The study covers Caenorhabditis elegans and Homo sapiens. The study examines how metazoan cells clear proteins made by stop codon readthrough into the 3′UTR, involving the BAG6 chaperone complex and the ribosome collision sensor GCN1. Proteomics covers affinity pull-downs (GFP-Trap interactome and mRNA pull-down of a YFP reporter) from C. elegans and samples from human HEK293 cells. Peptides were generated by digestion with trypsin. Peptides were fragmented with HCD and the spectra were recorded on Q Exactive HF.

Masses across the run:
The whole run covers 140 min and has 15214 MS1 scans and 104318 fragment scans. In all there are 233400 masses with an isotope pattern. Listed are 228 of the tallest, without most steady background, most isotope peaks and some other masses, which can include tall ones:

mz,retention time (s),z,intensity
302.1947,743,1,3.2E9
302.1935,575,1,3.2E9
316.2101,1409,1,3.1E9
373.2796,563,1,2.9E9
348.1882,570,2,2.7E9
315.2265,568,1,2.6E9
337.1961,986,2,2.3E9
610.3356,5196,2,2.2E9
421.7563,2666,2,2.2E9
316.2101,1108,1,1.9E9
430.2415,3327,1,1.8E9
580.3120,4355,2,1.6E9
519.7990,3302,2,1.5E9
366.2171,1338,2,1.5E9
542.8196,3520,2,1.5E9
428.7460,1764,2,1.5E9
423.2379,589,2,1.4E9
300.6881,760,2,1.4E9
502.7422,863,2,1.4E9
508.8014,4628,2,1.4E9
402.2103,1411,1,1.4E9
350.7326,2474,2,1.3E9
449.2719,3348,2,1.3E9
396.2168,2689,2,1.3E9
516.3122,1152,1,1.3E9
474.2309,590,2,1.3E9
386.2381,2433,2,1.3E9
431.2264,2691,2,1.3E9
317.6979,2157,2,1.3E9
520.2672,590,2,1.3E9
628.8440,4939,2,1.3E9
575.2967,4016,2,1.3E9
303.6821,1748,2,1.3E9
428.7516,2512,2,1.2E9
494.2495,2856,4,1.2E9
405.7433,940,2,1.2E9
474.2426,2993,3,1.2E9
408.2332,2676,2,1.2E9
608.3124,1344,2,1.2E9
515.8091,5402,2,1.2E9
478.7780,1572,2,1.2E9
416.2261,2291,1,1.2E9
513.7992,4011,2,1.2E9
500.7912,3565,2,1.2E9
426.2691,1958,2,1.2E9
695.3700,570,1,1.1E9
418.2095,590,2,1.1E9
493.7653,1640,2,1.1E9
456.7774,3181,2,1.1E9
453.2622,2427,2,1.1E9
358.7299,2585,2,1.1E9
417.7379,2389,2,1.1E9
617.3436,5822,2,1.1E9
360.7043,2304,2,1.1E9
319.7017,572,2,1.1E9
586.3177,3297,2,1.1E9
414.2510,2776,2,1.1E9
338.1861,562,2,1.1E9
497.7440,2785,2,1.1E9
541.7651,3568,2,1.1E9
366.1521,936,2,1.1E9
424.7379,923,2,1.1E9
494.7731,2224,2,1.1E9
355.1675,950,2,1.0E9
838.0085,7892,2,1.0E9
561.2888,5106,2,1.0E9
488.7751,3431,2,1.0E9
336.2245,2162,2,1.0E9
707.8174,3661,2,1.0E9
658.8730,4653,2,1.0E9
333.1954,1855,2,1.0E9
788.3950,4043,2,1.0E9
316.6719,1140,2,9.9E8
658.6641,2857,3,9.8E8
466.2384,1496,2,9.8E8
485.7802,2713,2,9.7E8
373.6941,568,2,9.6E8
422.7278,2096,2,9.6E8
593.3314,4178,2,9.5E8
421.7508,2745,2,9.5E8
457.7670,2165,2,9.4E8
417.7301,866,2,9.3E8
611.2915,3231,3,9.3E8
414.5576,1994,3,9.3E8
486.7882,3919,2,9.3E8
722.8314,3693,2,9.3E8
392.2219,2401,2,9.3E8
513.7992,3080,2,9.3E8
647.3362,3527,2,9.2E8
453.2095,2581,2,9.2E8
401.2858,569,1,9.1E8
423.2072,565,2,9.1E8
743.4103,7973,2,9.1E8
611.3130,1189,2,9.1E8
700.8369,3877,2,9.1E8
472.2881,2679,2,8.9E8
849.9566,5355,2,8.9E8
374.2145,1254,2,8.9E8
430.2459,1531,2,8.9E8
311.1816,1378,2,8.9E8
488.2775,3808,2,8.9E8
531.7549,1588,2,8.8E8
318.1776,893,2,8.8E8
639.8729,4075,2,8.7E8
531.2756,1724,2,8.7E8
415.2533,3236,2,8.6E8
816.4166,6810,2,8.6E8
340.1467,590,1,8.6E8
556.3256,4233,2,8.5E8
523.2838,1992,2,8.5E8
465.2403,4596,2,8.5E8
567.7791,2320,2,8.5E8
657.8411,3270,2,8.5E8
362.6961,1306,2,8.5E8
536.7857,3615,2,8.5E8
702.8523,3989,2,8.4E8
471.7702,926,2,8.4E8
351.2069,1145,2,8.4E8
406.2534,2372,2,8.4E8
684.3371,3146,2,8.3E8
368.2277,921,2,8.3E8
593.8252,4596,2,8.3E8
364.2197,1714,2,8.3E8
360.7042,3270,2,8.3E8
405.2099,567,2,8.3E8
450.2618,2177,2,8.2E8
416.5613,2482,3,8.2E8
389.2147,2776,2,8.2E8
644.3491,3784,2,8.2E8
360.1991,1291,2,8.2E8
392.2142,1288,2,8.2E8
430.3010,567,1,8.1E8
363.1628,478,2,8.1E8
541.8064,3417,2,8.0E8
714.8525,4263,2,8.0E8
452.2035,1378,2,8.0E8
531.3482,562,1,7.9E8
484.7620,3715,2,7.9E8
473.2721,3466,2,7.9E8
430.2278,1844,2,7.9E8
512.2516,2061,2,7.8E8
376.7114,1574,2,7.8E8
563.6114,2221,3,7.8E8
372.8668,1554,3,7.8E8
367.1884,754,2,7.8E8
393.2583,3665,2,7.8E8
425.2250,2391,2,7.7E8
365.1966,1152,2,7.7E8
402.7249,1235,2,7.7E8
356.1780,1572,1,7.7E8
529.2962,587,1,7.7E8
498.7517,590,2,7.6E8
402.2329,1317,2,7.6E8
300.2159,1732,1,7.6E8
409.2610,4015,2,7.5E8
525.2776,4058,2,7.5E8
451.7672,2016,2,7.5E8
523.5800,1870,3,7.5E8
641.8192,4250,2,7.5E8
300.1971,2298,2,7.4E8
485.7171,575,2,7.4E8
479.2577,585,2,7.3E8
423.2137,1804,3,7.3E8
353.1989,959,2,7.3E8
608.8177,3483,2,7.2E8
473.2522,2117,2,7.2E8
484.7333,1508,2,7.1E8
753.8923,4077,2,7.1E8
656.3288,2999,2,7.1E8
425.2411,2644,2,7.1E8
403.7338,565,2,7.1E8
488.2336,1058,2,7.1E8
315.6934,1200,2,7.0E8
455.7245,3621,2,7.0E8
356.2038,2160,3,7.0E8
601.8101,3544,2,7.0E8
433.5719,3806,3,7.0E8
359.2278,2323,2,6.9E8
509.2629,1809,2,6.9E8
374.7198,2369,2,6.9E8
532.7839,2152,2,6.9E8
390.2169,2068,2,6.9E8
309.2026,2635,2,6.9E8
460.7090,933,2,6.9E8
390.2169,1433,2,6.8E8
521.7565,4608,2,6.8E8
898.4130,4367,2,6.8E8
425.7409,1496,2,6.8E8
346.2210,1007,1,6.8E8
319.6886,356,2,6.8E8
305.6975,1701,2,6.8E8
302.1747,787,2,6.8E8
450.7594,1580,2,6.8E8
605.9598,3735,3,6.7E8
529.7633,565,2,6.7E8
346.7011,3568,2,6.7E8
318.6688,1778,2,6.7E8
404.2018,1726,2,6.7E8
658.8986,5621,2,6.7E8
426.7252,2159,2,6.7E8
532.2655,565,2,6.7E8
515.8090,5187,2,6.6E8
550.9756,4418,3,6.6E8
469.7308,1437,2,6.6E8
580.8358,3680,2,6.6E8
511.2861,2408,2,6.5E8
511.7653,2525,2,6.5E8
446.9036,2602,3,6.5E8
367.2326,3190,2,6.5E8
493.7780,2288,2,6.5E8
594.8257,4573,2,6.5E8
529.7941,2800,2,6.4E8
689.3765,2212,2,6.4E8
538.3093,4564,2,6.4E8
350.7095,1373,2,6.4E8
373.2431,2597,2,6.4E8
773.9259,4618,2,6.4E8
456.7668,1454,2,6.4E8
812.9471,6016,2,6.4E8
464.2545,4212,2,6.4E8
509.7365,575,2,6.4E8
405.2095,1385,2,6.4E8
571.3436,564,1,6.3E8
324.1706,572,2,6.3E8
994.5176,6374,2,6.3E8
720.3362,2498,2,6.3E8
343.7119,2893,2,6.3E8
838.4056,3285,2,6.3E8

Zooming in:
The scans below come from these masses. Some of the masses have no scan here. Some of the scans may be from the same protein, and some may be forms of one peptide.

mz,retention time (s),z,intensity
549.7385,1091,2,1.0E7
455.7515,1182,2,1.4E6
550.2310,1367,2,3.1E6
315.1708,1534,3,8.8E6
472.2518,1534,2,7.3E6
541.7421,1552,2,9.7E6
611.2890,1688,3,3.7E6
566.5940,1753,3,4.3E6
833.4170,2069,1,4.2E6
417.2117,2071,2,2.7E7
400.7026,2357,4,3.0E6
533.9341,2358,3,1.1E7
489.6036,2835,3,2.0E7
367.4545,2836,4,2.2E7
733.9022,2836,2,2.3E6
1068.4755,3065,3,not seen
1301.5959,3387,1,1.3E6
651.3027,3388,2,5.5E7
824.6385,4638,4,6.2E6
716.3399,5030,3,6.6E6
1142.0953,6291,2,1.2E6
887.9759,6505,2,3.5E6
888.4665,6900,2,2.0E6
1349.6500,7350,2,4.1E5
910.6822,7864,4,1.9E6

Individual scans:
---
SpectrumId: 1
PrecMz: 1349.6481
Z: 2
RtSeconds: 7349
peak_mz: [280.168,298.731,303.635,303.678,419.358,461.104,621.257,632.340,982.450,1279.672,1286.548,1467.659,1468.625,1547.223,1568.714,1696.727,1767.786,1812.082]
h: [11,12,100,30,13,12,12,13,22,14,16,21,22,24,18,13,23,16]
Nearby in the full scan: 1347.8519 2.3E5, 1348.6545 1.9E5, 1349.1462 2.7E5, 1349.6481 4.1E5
Fragment ions: 982.45 = y8, 1467.66 = y12, 1568.71 = y13, 1696.73 = y14, 1767.79 = y15
First choice: GYTN[Deamidated]GPILLAQTPIC[Carbamidomethyl]DC[Carbamidomethyl]LGFGIC[Carbamidomethyl]R via the M+1 peak
Probability correct: 40%
Alternative assignments: GYTNGPILLAQTPIC[Carbamidomethyl]DC[Carbamidomethyl]LGFGIC[Carbamidomethyl]R via the M+2 peak, 15%; anything else, 45%
The 1 Da shift has two readings: isotope or deamidation.

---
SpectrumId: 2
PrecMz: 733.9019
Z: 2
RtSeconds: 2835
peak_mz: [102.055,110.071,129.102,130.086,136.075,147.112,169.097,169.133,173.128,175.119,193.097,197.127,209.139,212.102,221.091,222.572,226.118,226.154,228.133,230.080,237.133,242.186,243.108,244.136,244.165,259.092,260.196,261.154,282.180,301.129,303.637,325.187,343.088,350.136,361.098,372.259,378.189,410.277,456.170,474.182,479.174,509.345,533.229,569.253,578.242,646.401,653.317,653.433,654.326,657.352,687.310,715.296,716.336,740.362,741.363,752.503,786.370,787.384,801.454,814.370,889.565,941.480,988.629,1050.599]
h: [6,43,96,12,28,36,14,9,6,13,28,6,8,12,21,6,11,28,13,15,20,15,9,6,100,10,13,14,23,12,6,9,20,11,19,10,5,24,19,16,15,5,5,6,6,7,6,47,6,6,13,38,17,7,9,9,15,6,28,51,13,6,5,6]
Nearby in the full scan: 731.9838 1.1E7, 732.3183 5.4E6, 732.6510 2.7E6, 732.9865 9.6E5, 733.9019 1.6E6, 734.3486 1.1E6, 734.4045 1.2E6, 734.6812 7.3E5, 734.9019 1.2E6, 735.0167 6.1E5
Fragment ions: 102.06 = imm(E), 110.07 = imm(H), 129.10 = y1-H2O, 130.09 = y1-NH3, 136.08 = imm(Y), 147.11 = y1, 169.10 = internal PA, 169.13 = internal VP-CO, 193.10 = a2, 197.13 = internal VP, 209.14 = internal VH-CO, 221.09 = b2, 226.15 = y2-H2O, 237.13 = internal VH, 242.19 = internal LK, 244.17 = y2, 259.09 = internal EE, 282.18 = internal PAL, 350.14 = b3, 372.26 = y3, 410.28 = internal PALK, 479.17 = b4, 578.24 = b5, 653.43 = y6, 687.31 = a6, 715.30 = b6, 752.50 = y7, 814.37 = b7, 889.57 = y8, 988.63 = y9
First choice: GYEEVHVPALKPK
Probability correct: 99%
Alternative assignments: -

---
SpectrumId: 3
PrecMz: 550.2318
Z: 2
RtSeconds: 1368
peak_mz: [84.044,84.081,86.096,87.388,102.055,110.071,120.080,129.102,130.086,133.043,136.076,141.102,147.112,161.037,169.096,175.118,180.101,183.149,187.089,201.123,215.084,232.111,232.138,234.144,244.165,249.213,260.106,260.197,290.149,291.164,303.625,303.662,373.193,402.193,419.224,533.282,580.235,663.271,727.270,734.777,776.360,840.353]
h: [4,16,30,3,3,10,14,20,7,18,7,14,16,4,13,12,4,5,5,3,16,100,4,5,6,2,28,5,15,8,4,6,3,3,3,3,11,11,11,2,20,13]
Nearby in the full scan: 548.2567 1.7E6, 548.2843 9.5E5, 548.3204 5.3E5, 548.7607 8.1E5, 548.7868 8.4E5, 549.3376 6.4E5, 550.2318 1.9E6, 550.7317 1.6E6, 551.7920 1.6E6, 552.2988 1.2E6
Fragment ions: 84.08 = imm(K-NH3), 86.10 = imm(L/I), 129.10 = y1-H2O, 130.09 = y1-NH3, 133.04 = a1, 147.11 = y1, 232.11 = a2, 234.14 = y2, 260.11 = b2, 291.16 = y3, 373.19 = b3, 402.19 = y4-H2O, 580.24 = y5, 663.27 = y6-CH4SO, 727.27 = y6, 776.36 = y7-CH4SO, 840.35 = y7
First choice: C[Carbamidomethyl]VIM[Oxidation]C[Carbamidomethyl]Q[Deamidated]GSK
Probability correct: 99%
Alternative assignments: -

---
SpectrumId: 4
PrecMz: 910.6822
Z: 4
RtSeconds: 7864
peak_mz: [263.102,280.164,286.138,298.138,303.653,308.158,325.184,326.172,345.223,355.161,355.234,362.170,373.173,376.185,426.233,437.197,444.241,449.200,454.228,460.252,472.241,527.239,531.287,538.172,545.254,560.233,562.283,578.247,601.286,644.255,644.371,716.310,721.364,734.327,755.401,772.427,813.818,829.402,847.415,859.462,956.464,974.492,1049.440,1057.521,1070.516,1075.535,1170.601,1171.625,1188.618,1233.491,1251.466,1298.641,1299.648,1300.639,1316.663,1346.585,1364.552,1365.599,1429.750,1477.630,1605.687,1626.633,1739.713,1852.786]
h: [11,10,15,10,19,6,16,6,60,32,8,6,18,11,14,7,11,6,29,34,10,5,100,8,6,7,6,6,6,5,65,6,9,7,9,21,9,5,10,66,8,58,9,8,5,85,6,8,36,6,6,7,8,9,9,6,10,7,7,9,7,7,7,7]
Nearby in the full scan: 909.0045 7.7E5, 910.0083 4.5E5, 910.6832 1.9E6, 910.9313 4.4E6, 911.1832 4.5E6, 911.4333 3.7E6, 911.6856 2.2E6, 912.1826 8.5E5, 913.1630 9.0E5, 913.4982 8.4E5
Fragment ions: 263.10 = internal FD, 286.14 = b3, 345.22 = y3, 355.16 = b4-H2O, 355.23 = internal LLQ, 362.17 = internal VFD, 373.17 = b4, 376.19 = internal FDI, 444.24 = a5, 449.20 = internal SVFD, 454.23 = b5-H2O, 460.25 = y4, 472.24 = b5, 531.29 = y5, 644.37 = y6, 734.33 = b7, 755.40 = y7-NH3, 772.43 = y7, 829.40 = b8-H2O, 847.42 = b8, 859.46 = y8, 956.46 = y9-H2O, 974.49 = y9, 1049.44 = b18 2+, 1057.52 = y10-H2O, 1075.54 = y10, 1170.60 = y11-H2O, 1188.62 = y11, 1299.65 = y12-NH3, 1316.66 = y12, 1429.75 = y13
First choice: GVESVFDIMEM[Oxidation]EDEERNALLQLTDSQIADVAR
Probability correct: 65%
Alternative assignments: GVESVFDIM[Oxidation]EMEDEERNALLQLTDSQIADVAR, 35%
The site of the modification is ambiguous.

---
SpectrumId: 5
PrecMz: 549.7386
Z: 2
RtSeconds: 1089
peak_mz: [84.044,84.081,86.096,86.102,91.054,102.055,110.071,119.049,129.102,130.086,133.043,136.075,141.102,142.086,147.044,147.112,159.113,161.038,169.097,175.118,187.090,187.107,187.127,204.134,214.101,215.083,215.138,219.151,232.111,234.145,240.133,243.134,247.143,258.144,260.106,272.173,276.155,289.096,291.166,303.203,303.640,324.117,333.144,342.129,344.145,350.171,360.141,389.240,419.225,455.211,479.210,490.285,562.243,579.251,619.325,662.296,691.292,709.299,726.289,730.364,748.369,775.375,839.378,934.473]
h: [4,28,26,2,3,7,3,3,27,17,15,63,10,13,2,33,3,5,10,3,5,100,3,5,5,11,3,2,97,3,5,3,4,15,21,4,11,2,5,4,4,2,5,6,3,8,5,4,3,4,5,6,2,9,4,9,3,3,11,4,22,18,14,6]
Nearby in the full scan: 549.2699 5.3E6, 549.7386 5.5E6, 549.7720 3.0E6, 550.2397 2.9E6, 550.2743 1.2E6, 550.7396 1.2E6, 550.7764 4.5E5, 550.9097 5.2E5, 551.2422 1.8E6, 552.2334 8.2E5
Relative to scan 3, the neutral mass is about 0.99 Da lighter. Recurring here: that scan's b2, y1, y2 and y3. Shifted by that mass: scan 3's y5 to 579.25, y6 to 726.29, y7 to 839.38.
Fragment ions: 84.04 = imm(Q-NH3), 84.08 = imm(K-NH3), 86.10 = imm(L/I), 129.10 = y1-H2O, 130.09 = y1-NH3, 133.04 = a1, 147.11 = y1, 232.11 = a2, 234.15 = y2, 260.11 = b2, 291.17 = y3, 419.23 = y4, 579.25 = y5, 662.30 = y6-CH4SO, 726.29 = y6, 775.38 = y7-CH4SO, 839.38 = y7
First choice: C[Carbamidomethyl]VIM[Oxidation]C[Carbamidomethyl]QGSK
Probability correct: 99%
Alternative assignments: -

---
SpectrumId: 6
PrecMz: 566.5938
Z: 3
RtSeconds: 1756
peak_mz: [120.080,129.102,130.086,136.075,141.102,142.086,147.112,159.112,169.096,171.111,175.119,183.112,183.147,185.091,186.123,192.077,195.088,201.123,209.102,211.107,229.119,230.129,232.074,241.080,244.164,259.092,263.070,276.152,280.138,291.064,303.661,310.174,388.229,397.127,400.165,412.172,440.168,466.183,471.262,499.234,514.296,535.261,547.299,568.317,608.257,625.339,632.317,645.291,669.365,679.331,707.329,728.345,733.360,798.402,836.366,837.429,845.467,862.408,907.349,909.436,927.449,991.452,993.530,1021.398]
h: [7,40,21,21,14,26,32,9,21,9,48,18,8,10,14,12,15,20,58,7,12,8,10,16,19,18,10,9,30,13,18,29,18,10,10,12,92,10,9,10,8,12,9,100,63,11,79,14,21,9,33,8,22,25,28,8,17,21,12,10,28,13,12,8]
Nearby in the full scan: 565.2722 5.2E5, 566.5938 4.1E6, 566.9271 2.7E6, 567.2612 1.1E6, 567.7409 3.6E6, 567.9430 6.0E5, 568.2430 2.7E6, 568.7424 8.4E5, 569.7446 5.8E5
Fragment ions: 175.12 = y1, 209.10 = b2, 280.14 = b3, 388.23 = y3, 400.17 = internal AC[Carbamidomethyl]PA, 412.17 = a4, 440.17 = b4, 466.18 = internal HAC[Carbamidomethyl]P, 471.26 = y4-CH4SO, 535.26 = y4, 568.32 = y5-CH4SO, 608.26 = b6, 632.32 = y5, 669.37 = y6-CH4SO, 679.33 = a7, 707.33 = b7, 733.36 = y6, 798.40 = y7-CH4SO, 836.37 = b8, 862.41 = y7, 927.45 = y8-CH4SO, 991.45 = y8
First choice: AHAC[Carbamidomethyl]PAVEETPM[Oxidation]NVR
Probability correct: 99%
Alternative assignments: -

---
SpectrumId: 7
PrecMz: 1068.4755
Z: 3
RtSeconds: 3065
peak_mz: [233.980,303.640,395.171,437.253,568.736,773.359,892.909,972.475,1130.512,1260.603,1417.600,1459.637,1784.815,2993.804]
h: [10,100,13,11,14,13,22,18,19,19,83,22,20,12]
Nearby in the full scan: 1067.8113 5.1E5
Fragment ions: -
First choice: no confident match

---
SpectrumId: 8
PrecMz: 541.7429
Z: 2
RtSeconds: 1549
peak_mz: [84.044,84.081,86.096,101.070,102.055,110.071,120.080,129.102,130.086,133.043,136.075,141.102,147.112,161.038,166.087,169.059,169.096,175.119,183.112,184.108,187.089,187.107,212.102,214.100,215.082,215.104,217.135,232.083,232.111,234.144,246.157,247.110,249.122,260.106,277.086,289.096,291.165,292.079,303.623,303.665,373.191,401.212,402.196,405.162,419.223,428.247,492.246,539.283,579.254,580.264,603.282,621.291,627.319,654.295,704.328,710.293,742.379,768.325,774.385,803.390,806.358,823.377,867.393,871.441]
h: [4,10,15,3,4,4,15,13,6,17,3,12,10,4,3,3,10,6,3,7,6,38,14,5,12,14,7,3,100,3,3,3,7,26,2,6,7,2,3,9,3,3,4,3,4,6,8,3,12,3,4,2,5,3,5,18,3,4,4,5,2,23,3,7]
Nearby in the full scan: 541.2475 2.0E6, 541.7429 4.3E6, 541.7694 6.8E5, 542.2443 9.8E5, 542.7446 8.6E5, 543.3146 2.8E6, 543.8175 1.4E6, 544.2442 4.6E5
Relative to scan 5, the neutral mass is about 15.99 Da lighter. Recurring here: that scan's b2, y1, y2, y3, y4 and y5. Shifted by that mass: scan 5's y6 to 710.29, y7 to 823.38.
Fragment ions: 84.04 = imm(Q-NH3), 84.08 = imm(K-NH3), 86.10 = imm(L/I), 101.07 = imm(Q), 129.10 = y1-H2O, 130.09 = y1-NH3, 133.04 = a1, 147.11 = y1, 232.11 = a2, 234.14 = y2, 260.11 = b2, 289.10 = internal C[Carbamidomethyl]Q, 291.17 = y3, 292.08 = internal MC[Carbamidomethyl], 373.19 = b3, 401.21 = y4-H2O, 402.20 = y4-NH3, 405.16 = internal IMC[Carbamidomethyl], 419.22 = y4, 579.25 = y5, 710.29 = y6, 806.36 = y7-NH3, 823.38 = y7
First choice: C[Carbamidomethyl]VIMC[Carbamidomethyl]QGSK
Probability correct: 99%
Alternative assignments: -
Probable second peptide in the scan: DVVM[Oxidation]EPTM[Oxidation]K, charge 2, m/z 541.25; its peaks: 492.25 = y4, 621.29 = y5, 768.33 = y6, 867.39 = y7

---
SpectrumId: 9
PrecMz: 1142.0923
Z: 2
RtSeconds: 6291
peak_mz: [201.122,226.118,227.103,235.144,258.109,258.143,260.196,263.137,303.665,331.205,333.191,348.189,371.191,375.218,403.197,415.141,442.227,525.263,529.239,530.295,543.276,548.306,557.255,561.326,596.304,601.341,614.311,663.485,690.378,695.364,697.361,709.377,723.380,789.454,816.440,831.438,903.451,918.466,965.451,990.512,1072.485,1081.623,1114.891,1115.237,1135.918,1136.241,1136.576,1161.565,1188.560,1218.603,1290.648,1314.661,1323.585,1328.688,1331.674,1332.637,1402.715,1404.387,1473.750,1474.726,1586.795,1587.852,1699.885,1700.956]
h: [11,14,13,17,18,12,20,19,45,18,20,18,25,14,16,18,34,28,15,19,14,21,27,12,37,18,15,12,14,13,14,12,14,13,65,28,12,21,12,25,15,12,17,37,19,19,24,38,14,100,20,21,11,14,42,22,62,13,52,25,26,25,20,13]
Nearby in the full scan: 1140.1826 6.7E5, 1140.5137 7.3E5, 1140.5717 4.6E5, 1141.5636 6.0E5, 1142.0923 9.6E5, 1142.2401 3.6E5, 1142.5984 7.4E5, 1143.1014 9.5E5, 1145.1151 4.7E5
Fragment ions: 235.14 = a2, 258.14 = internal VAS, 260.20 = y2, 263.14 = b2, 375.22 = y3, 403.20 = b4-H2O, 442.23 = internal PSAK[Carboxymethyl], 557.26 = internal PSAK[Carboxymethyl]D, 561.33 = y4, 697.36 = b6, 816.44 = y7, 990.51 = y9, 1161.57 = y11, 1218.60 = y12, 1314.66 = y13-NH3, 1331.67 = y13, 1402.72 = y14, 1473.75 = y15
First choice: YVASYLLAALGGNSSPSAK[Carboxymethyl]DIK
Probability correct: 75%
Alternative assignments: anything else, 25%

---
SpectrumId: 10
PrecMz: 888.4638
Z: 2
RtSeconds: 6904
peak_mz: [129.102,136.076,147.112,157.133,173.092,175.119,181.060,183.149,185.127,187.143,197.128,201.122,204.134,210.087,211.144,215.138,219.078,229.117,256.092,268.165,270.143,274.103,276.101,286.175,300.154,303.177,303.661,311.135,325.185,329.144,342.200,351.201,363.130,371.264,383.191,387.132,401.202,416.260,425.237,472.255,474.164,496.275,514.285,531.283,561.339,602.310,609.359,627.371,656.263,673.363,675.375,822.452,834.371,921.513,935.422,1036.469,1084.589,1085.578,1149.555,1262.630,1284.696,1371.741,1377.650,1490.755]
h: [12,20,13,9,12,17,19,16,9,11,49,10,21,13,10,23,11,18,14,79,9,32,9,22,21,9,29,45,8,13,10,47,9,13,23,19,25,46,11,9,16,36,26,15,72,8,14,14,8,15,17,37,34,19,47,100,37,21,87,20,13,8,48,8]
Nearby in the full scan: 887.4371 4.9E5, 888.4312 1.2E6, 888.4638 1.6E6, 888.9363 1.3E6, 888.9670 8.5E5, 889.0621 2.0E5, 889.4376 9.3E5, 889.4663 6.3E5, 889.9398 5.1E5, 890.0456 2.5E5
Fragment ions: -
First choice: unknown

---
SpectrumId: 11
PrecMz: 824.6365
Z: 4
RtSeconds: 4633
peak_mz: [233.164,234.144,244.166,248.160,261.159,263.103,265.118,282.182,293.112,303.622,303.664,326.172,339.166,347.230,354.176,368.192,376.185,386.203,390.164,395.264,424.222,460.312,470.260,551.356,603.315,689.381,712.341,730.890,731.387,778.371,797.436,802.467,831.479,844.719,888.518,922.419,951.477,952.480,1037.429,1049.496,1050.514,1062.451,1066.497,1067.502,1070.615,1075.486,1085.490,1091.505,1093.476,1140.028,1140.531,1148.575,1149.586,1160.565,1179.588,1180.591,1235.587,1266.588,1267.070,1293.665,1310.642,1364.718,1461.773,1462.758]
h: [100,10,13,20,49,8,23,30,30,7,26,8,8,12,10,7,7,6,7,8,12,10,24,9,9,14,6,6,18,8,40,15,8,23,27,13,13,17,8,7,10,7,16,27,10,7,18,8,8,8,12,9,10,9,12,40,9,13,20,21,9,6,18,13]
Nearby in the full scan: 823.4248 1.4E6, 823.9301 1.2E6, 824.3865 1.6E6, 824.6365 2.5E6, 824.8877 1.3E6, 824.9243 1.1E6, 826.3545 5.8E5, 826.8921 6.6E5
Fragment ions: 233.16 = a2, 248.16 = y2, 261.16 = b2, 326.17 = internal PVE, 347.23 = y3, 390.16 = internal YEP, 424.22 = b3, 460.31 = y4, 844.72 = y21 3+, 1310.64 = y11
First choice: FLYEPLPVESHLDHC[Carbamidomethyl]M[Oxidation]HDHFNAEIVTK via the M+1 peak
Probability correct: 85%
Alternative assignments: anything else, 15%

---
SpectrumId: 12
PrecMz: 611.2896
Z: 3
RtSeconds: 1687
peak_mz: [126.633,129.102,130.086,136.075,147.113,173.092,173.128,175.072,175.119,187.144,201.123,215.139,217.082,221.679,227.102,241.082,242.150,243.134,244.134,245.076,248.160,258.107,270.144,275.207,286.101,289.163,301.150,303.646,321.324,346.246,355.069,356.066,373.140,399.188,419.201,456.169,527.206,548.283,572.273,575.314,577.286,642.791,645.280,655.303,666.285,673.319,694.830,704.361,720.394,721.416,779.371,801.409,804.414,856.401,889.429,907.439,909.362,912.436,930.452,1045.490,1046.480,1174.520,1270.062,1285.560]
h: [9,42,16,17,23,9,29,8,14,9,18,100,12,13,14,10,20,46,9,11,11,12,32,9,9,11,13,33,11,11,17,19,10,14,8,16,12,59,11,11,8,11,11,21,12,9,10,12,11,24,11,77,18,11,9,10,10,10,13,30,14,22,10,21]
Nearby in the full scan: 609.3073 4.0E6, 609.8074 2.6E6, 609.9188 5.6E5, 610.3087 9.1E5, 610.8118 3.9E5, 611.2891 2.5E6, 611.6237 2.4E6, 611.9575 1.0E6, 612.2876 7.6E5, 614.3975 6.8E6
Fragment ions: 129.10 = y1-H2O, 130.09 = y1-NH3, 147.11 = y1, 215.14 = a2, 243.13 = b2, 275.21 = y2, 346.25 = y3, 399.19 = b4-H2O, 456.17 = internal PEND, 527.21 = internal PENDA, 575.31 = y5, 642.79 = y11-H2O 2+, 655.30 = internal PENDAK, 704.36 = y6, 801.41 = y7, 912.44 = y8-H2O, 930.45 = y8, 1174.52 = y10, 1285.56 = y11-NH3
First choice: IESSLQEDEPENDAKK
Probability correct: 99%
Alternative assignments: -

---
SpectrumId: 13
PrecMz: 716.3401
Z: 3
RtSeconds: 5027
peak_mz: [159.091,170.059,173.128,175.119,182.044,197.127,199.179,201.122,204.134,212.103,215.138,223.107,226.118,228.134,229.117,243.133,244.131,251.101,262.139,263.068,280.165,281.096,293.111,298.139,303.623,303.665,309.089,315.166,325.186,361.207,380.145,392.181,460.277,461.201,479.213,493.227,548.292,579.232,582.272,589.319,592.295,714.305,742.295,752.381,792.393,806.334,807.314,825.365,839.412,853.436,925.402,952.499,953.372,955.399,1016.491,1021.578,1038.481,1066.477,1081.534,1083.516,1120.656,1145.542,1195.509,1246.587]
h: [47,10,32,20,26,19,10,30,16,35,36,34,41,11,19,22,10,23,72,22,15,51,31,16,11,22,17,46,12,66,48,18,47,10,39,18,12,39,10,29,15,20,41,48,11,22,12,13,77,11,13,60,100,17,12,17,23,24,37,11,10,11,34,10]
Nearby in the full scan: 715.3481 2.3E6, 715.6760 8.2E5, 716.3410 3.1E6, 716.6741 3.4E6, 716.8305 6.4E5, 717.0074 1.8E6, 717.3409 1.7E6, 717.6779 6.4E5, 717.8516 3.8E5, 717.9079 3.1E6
Fragment ions: 244.13 = y2-H2O, 262.14 = y2, 325.19 = internal PNI, 361.21 = y3, 380.15 = internal SYE, 392.18 = internal YEV, 460.28 = y4, 479.21 = internal SYEV, 493.23 = internal ELSY, 579.23 = b4, 589.32 = y5, 714.31 = a5, 742.30 = b5, 752.38 = y6, 839.41 = y7, 952.50 = y8, 1038.48 = a8, 1066.48 = b8, 1081.53 = y9, 1195.51 = b9
First choice: FC[Carbamidomethyl]NR[Deamidated]YPNIELSYEVVDK
Probability correct: 55%
Alternative assignments: FC[Carbamidomethyl]N[Deamidated]RYPNIELSYEVVDK, 35%
The site of the modification is ambiguous.

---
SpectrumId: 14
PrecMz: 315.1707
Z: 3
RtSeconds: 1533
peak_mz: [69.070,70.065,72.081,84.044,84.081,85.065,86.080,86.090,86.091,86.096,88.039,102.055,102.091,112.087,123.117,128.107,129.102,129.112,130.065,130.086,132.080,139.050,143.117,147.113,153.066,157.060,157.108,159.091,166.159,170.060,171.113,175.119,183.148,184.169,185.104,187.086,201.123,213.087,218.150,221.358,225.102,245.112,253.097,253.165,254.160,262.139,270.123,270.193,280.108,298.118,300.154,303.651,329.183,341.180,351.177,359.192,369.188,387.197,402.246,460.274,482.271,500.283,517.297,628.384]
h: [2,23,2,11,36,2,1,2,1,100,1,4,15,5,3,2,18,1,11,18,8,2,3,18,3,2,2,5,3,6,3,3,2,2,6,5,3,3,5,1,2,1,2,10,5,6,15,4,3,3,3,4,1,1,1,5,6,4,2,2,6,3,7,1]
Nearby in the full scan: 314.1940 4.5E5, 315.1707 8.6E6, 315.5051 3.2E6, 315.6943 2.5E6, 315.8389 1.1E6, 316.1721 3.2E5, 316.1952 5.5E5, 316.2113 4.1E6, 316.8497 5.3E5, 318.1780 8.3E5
Fragment ions: 70.07 = imm(P), 84.04 = imm(E-H2O), 84.08 = imm(K-NH3), 86.10 = imm(L/I), 88.04 = imm(D), 102.06 = a1, 112.09 = imm(R-NH3), 129.10 = y1-H2O, 129.11 = imm(R), 130.09 = y1-NH3, 147.11 = y1, 159.09 = imm(W), 213.09 = internal PD, 245.11 = y2-NH3, 254.16 = internal RP, 262.14 = y2, 270.19 = internal IR, 298.12 = b2-H2O, 341.18 = y3-H2O, 359.19 = y3, 369.19 = internal RPD, 482.27 = internal IRPD, 628.38 = y5
First choice: EWIRPDK
Probability correct: 95%
Alternative assignments: -

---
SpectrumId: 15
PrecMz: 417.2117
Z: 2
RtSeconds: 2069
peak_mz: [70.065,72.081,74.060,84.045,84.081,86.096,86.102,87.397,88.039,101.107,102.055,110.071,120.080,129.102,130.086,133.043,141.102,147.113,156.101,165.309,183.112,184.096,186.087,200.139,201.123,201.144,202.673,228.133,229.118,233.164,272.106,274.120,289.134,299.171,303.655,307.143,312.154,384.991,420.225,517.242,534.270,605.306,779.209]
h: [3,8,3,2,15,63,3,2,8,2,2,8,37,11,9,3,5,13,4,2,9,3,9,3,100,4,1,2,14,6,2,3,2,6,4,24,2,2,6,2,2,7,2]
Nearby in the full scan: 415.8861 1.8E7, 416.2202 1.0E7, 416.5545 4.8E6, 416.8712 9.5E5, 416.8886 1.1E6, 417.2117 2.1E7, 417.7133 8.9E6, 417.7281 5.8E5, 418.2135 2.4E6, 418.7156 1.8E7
Fragment ions: 84.08 = imm(K-NH3), 86.10 = imm(L/I), 88.04 = a1, 101.11 = imm(K), 129.10 = y1-H2O, 130.09 = y1-NH3, 133.04 = imm(C(cam)), 147.11 = y1, 186.09 = internal AN, 200.14 = internal NI-CO, 201.12 = a2, 228.13 = internal NI, 229.12 = b2, 274.12 = internal IC[Carbamidomethyl], 289.13 = y2-H2O, 299.17 = internal LAN, 307.14 = y2, 420.23 = y3, 517.24 = y4-NH3, 534.27 = y4, 605.31 = y5
First choice: DLANIC[Carbamidomethyl]K
Probability correct: 98%
Alternative assignments: -

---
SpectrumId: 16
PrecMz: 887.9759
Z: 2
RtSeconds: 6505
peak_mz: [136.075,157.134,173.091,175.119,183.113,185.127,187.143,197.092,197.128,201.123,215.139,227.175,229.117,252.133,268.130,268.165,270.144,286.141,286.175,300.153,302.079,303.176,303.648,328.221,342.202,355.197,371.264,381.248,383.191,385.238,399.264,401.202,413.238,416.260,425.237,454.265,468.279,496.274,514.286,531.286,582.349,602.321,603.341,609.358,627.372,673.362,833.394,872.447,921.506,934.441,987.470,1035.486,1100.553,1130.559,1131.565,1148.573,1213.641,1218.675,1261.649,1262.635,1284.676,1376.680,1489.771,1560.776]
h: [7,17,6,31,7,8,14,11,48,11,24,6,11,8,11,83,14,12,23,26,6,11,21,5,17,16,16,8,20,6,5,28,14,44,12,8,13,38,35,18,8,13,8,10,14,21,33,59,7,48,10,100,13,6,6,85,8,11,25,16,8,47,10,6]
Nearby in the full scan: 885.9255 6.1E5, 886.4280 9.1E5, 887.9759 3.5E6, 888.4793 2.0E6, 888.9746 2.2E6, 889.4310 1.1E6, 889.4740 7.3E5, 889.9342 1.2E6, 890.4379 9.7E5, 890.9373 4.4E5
Fragment ions: 157.13 = internal AI-CO, 173.09 = internal TA, 175.12 = y1, 185.13 = internal AI, 187.14 = a2, 197.13 = b2-H2O, 201.12 = internal ID-CO, 215.14 = b2, 227.18 = internal IL, 229.12 = internal ID, 268.17 = b3-H2O, 286.18 = b3, 300.15 = internal AID, 303.18 = y2, 328.22 = internal ILT, 342.20 = internal IDI, 371.26 = a4, 381.25 = b4-H2O, 399.26 = b4, 401.20 = internal TAID, 413.24 = internal AIDI, 416.26 = y3, 496.27 = b5-H2O, 514.29 = b5, 531.29 = y4, 602.32 = y5, 609.36 = b6-H2O, 627.37 = b6, 673.36 = y6, 833.39 = y7, 934.44 = y8, 1035.49 = y9, 1130.56 = y10-H2O, 1131.57 = y10-H2O M+1, 1148.57 = y10, 1261.65 = y11, 1376.68 = y12, 1489.77 = y13
First choice: LTAIDILTTC[Carbamidomethyl]AADIQR
Probability correct: 90%
Alternative assignments: -

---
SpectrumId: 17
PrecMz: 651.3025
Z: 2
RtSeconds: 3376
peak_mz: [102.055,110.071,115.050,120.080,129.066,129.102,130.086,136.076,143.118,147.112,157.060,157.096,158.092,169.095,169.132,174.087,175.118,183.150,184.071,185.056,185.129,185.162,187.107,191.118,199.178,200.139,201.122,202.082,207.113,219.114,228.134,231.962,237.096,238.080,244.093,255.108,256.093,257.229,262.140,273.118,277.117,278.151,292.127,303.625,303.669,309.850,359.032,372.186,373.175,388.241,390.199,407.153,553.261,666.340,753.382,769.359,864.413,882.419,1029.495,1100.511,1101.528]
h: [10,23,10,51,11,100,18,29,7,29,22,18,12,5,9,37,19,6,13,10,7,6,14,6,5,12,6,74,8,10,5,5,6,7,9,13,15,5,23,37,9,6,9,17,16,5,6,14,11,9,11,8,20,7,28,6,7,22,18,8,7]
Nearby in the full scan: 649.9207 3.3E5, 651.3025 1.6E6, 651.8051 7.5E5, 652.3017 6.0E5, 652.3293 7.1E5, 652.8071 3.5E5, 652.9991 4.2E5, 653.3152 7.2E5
Fragment ions: 102.06 = imm(E), 120.08 = imm(F), 129.10 = y1-H2O, 130.09 = y1-NH3, 136.08 = imm(Y), 147.11 = y1, 174.09 = a2, 184.07 = b2-H2O, 185.06 = b2-NH3, 191.12 = internal AF-CO, 201.12 = internal SL, 202.08 = b2, 219.11 = internal AF, 244.09 = internal QD, 255.11 = b3-H2O, 256.09 = b3-NH3, 262.14 = y2, 273.12 = b3, 277.12 = internal FE, 292.13 = internal YQ, 372.19 = y3-H2O, 373.18 = y3-NH3, 390.20 = y3, 407.15 = internal YQD, 553.26 = y4, 666.34 = y5, 753.38 = y6, 864.41 = y7-H2O, 882.42 = y7, 1029.50 = y8, 1100.51 = y9
First choice: NSAFESLYQDK
Probability correct: 99%
Alternative assignments: -

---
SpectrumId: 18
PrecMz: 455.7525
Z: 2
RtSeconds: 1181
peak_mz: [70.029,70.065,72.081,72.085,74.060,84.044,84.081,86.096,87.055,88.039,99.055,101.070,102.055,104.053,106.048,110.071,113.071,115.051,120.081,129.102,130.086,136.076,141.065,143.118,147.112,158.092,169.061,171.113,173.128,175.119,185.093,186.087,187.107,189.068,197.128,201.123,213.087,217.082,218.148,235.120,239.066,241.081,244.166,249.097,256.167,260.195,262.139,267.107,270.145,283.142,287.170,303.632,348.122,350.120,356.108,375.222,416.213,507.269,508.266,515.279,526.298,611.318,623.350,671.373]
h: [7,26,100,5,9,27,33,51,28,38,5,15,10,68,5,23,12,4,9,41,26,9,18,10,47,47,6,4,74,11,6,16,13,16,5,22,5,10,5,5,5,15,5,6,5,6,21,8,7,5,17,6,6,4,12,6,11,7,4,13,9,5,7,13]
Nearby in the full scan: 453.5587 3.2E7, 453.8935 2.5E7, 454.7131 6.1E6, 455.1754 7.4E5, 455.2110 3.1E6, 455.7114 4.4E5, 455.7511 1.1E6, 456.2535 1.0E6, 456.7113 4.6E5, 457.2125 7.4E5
Fragment ions: 70.07 = imm(P), 84.04 = imm(E-H2O), 84.08 = imm(K-NH3), 86.10 = imm(L/I), 102.06 = imm(E), 110.07 = imm(H), 129.10 = y1-H2O, 130.09 = y1-NH3, 147.11 = y1, 173.13 = a2, 201.12 = b2, 260.20 = y2, 270.15 = b3-H2O, 526.30 = y4, 623.35 = y5
First choice: SLSPHELK
Probability correct: 99%
Alternative assignments: -

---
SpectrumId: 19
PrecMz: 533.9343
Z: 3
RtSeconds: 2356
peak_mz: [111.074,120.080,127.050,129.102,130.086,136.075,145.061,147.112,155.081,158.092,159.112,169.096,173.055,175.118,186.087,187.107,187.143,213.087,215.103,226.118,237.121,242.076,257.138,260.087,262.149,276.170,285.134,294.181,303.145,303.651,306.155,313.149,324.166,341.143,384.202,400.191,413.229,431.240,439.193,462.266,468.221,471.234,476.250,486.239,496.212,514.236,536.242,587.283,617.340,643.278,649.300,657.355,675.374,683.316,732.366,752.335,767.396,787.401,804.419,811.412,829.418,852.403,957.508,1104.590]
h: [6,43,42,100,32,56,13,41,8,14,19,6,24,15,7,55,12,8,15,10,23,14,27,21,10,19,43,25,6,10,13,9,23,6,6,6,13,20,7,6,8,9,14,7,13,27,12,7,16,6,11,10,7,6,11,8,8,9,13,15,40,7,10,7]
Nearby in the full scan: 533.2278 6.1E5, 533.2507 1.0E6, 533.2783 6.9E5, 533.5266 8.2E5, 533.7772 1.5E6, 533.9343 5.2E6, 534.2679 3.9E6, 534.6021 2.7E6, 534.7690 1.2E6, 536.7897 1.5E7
Fragment ions: 120.08 = imm(F), 129.10 = y1-H2O, 130.09 = y1-NH3, 145.06 = a2, 147.11 = y1, 173.06 = b2, 242.08 = b3-H2O, 260.09 = b3, 276.17 = y2-H2O, 294.18 = y2, 306.16 = internal SVH-H2O, 324.17 = internal SVH, 341.14 = b4-H2O, 384.20 = internal VHF, 413.23 = y3-H2O, 431.24 = y3, 439.19 = internal DSVH, 468.22 = a5, 471.23 = internal SVHF, 496.21 = b5, 536.24 = internal PDSVH, 617.34 = y5, 643.28 = b6, 683.32 = internal PDSVHF, 732.37 = y6, 811.41 = y7-H2O, 829.42 = y7, 957.51 = y8, 1104.59 = y9
First choice: GDSVHFKPDSVHFK
Probability correct: 99%
Alternative assignments: -

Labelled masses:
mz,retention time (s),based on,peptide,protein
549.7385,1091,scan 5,C[Carbamidomethyl]VIM[Oxidation]C[Carbamidomethyl]QGSK,SNRNP200
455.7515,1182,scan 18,SLSPHELK,POMT1
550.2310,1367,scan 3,C[Carbamidomethyl]VIM[Oxidation]C[Carbamidomethyl]Q[Deamidated]GSK,SNRNP200
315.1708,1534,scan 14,EWIRPDK,DMAC2
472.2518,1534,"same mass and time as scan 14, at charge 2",EWIRPDK,DMAC2
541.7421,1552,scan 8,C[Carbamidomethyl]VIMC[Carbamidomethyl]QGSK,SNRNP200
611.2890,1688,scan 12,IESSLQEDEPENDAKK,TIMMDC1
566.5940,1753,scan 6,AHAC[Carbamidomethyl]PAVEETPM[Oxidation]NVR,GPR50
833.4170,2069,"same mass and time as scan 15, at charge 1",DLANIC[Carbamidomethyl]K,TIMMDC1
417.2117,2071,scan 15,DLANIC[Carbamidomethyl]K,TIMMDC1
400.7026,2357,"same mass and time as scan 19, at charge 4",GDSVHFKPDSVHFK,GPR50
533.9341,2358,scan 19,GDSVHFKPDSVHFK,GPR50
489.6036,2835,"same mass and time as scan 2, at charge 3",GYEEVHVPALKPK,SNRNP200
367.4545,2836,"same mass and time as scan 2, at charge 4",GYEEVHVPALKPK,SNRNP200
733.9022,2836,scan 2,GYEEVHVPALKPK,SNRNP200
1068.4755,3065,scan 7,unassigned,-
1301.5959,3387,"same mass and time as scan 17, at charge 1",NSAFESLYQDK,SNRNP200
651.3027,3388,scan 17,NSAFESLYQDK,SNRNP200
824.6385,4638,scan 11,FLYEPLPVESHLDHC[Carbamidomethyl]M[Oxidation]HDHFNAEIVTK via the M+1 peak,SNRNP200
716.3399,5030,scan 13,FC[Carbamidomethyl]NR[Deamidated]YPNIELSYEVVDK (site uncertain),SNRNP200
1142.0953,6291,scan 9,YVASYLLAALGGNSSPSAK[Carboxymethyl]DIK (uncertain),"RPLP2, if the peptide is right"
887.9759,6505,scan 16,LTAIDILTTC[Carbamidomethyl]AADIQR,SNRNP200
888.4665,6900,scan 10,unassigned,-
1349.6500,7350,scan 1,GYTN[Deamidated]GPILLAQTPIC[Carbamidomethyl]DC[Carbamidomethyl]LGFGIC[Carbamidomethyl]R via the M+1 peak (only a guess),"NOL9, if the peptide is right"
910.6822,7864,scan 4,GVESVFDIMEM[Oxidation]EDEERNALLQLTDSQIADVAR (site uncertain),SNRNP200

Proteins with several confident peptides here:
- Scans 2, 3, 4, 5, 8, 11, 13, 16 and 17: 7 peptides of U5 small nuclear ribonucleoprotein 200 kDa helicase (SNRNP200, O75643, Homo sapiens). These scans cover residues 441-453, 1314-1324, 1571-1586, 1702-1710, 1717-1743 and 1978-2026 of its 2136 residues.
- Scans 6 and 19: 2 peptides of Melatonin-related receptor (GPR50, Q13585, Homo sapiens). These scans cover residues 352-366 and 455-468 of its 617 residues.
- Scans 12 and 15: 2 peptides of Complex I assembly factor TIMMDC1, mitochondrial (TIMMDC1, Q9NPL8, Homo sapiens). These scans cover residues 73-79 and 250-265 of its 285 residues.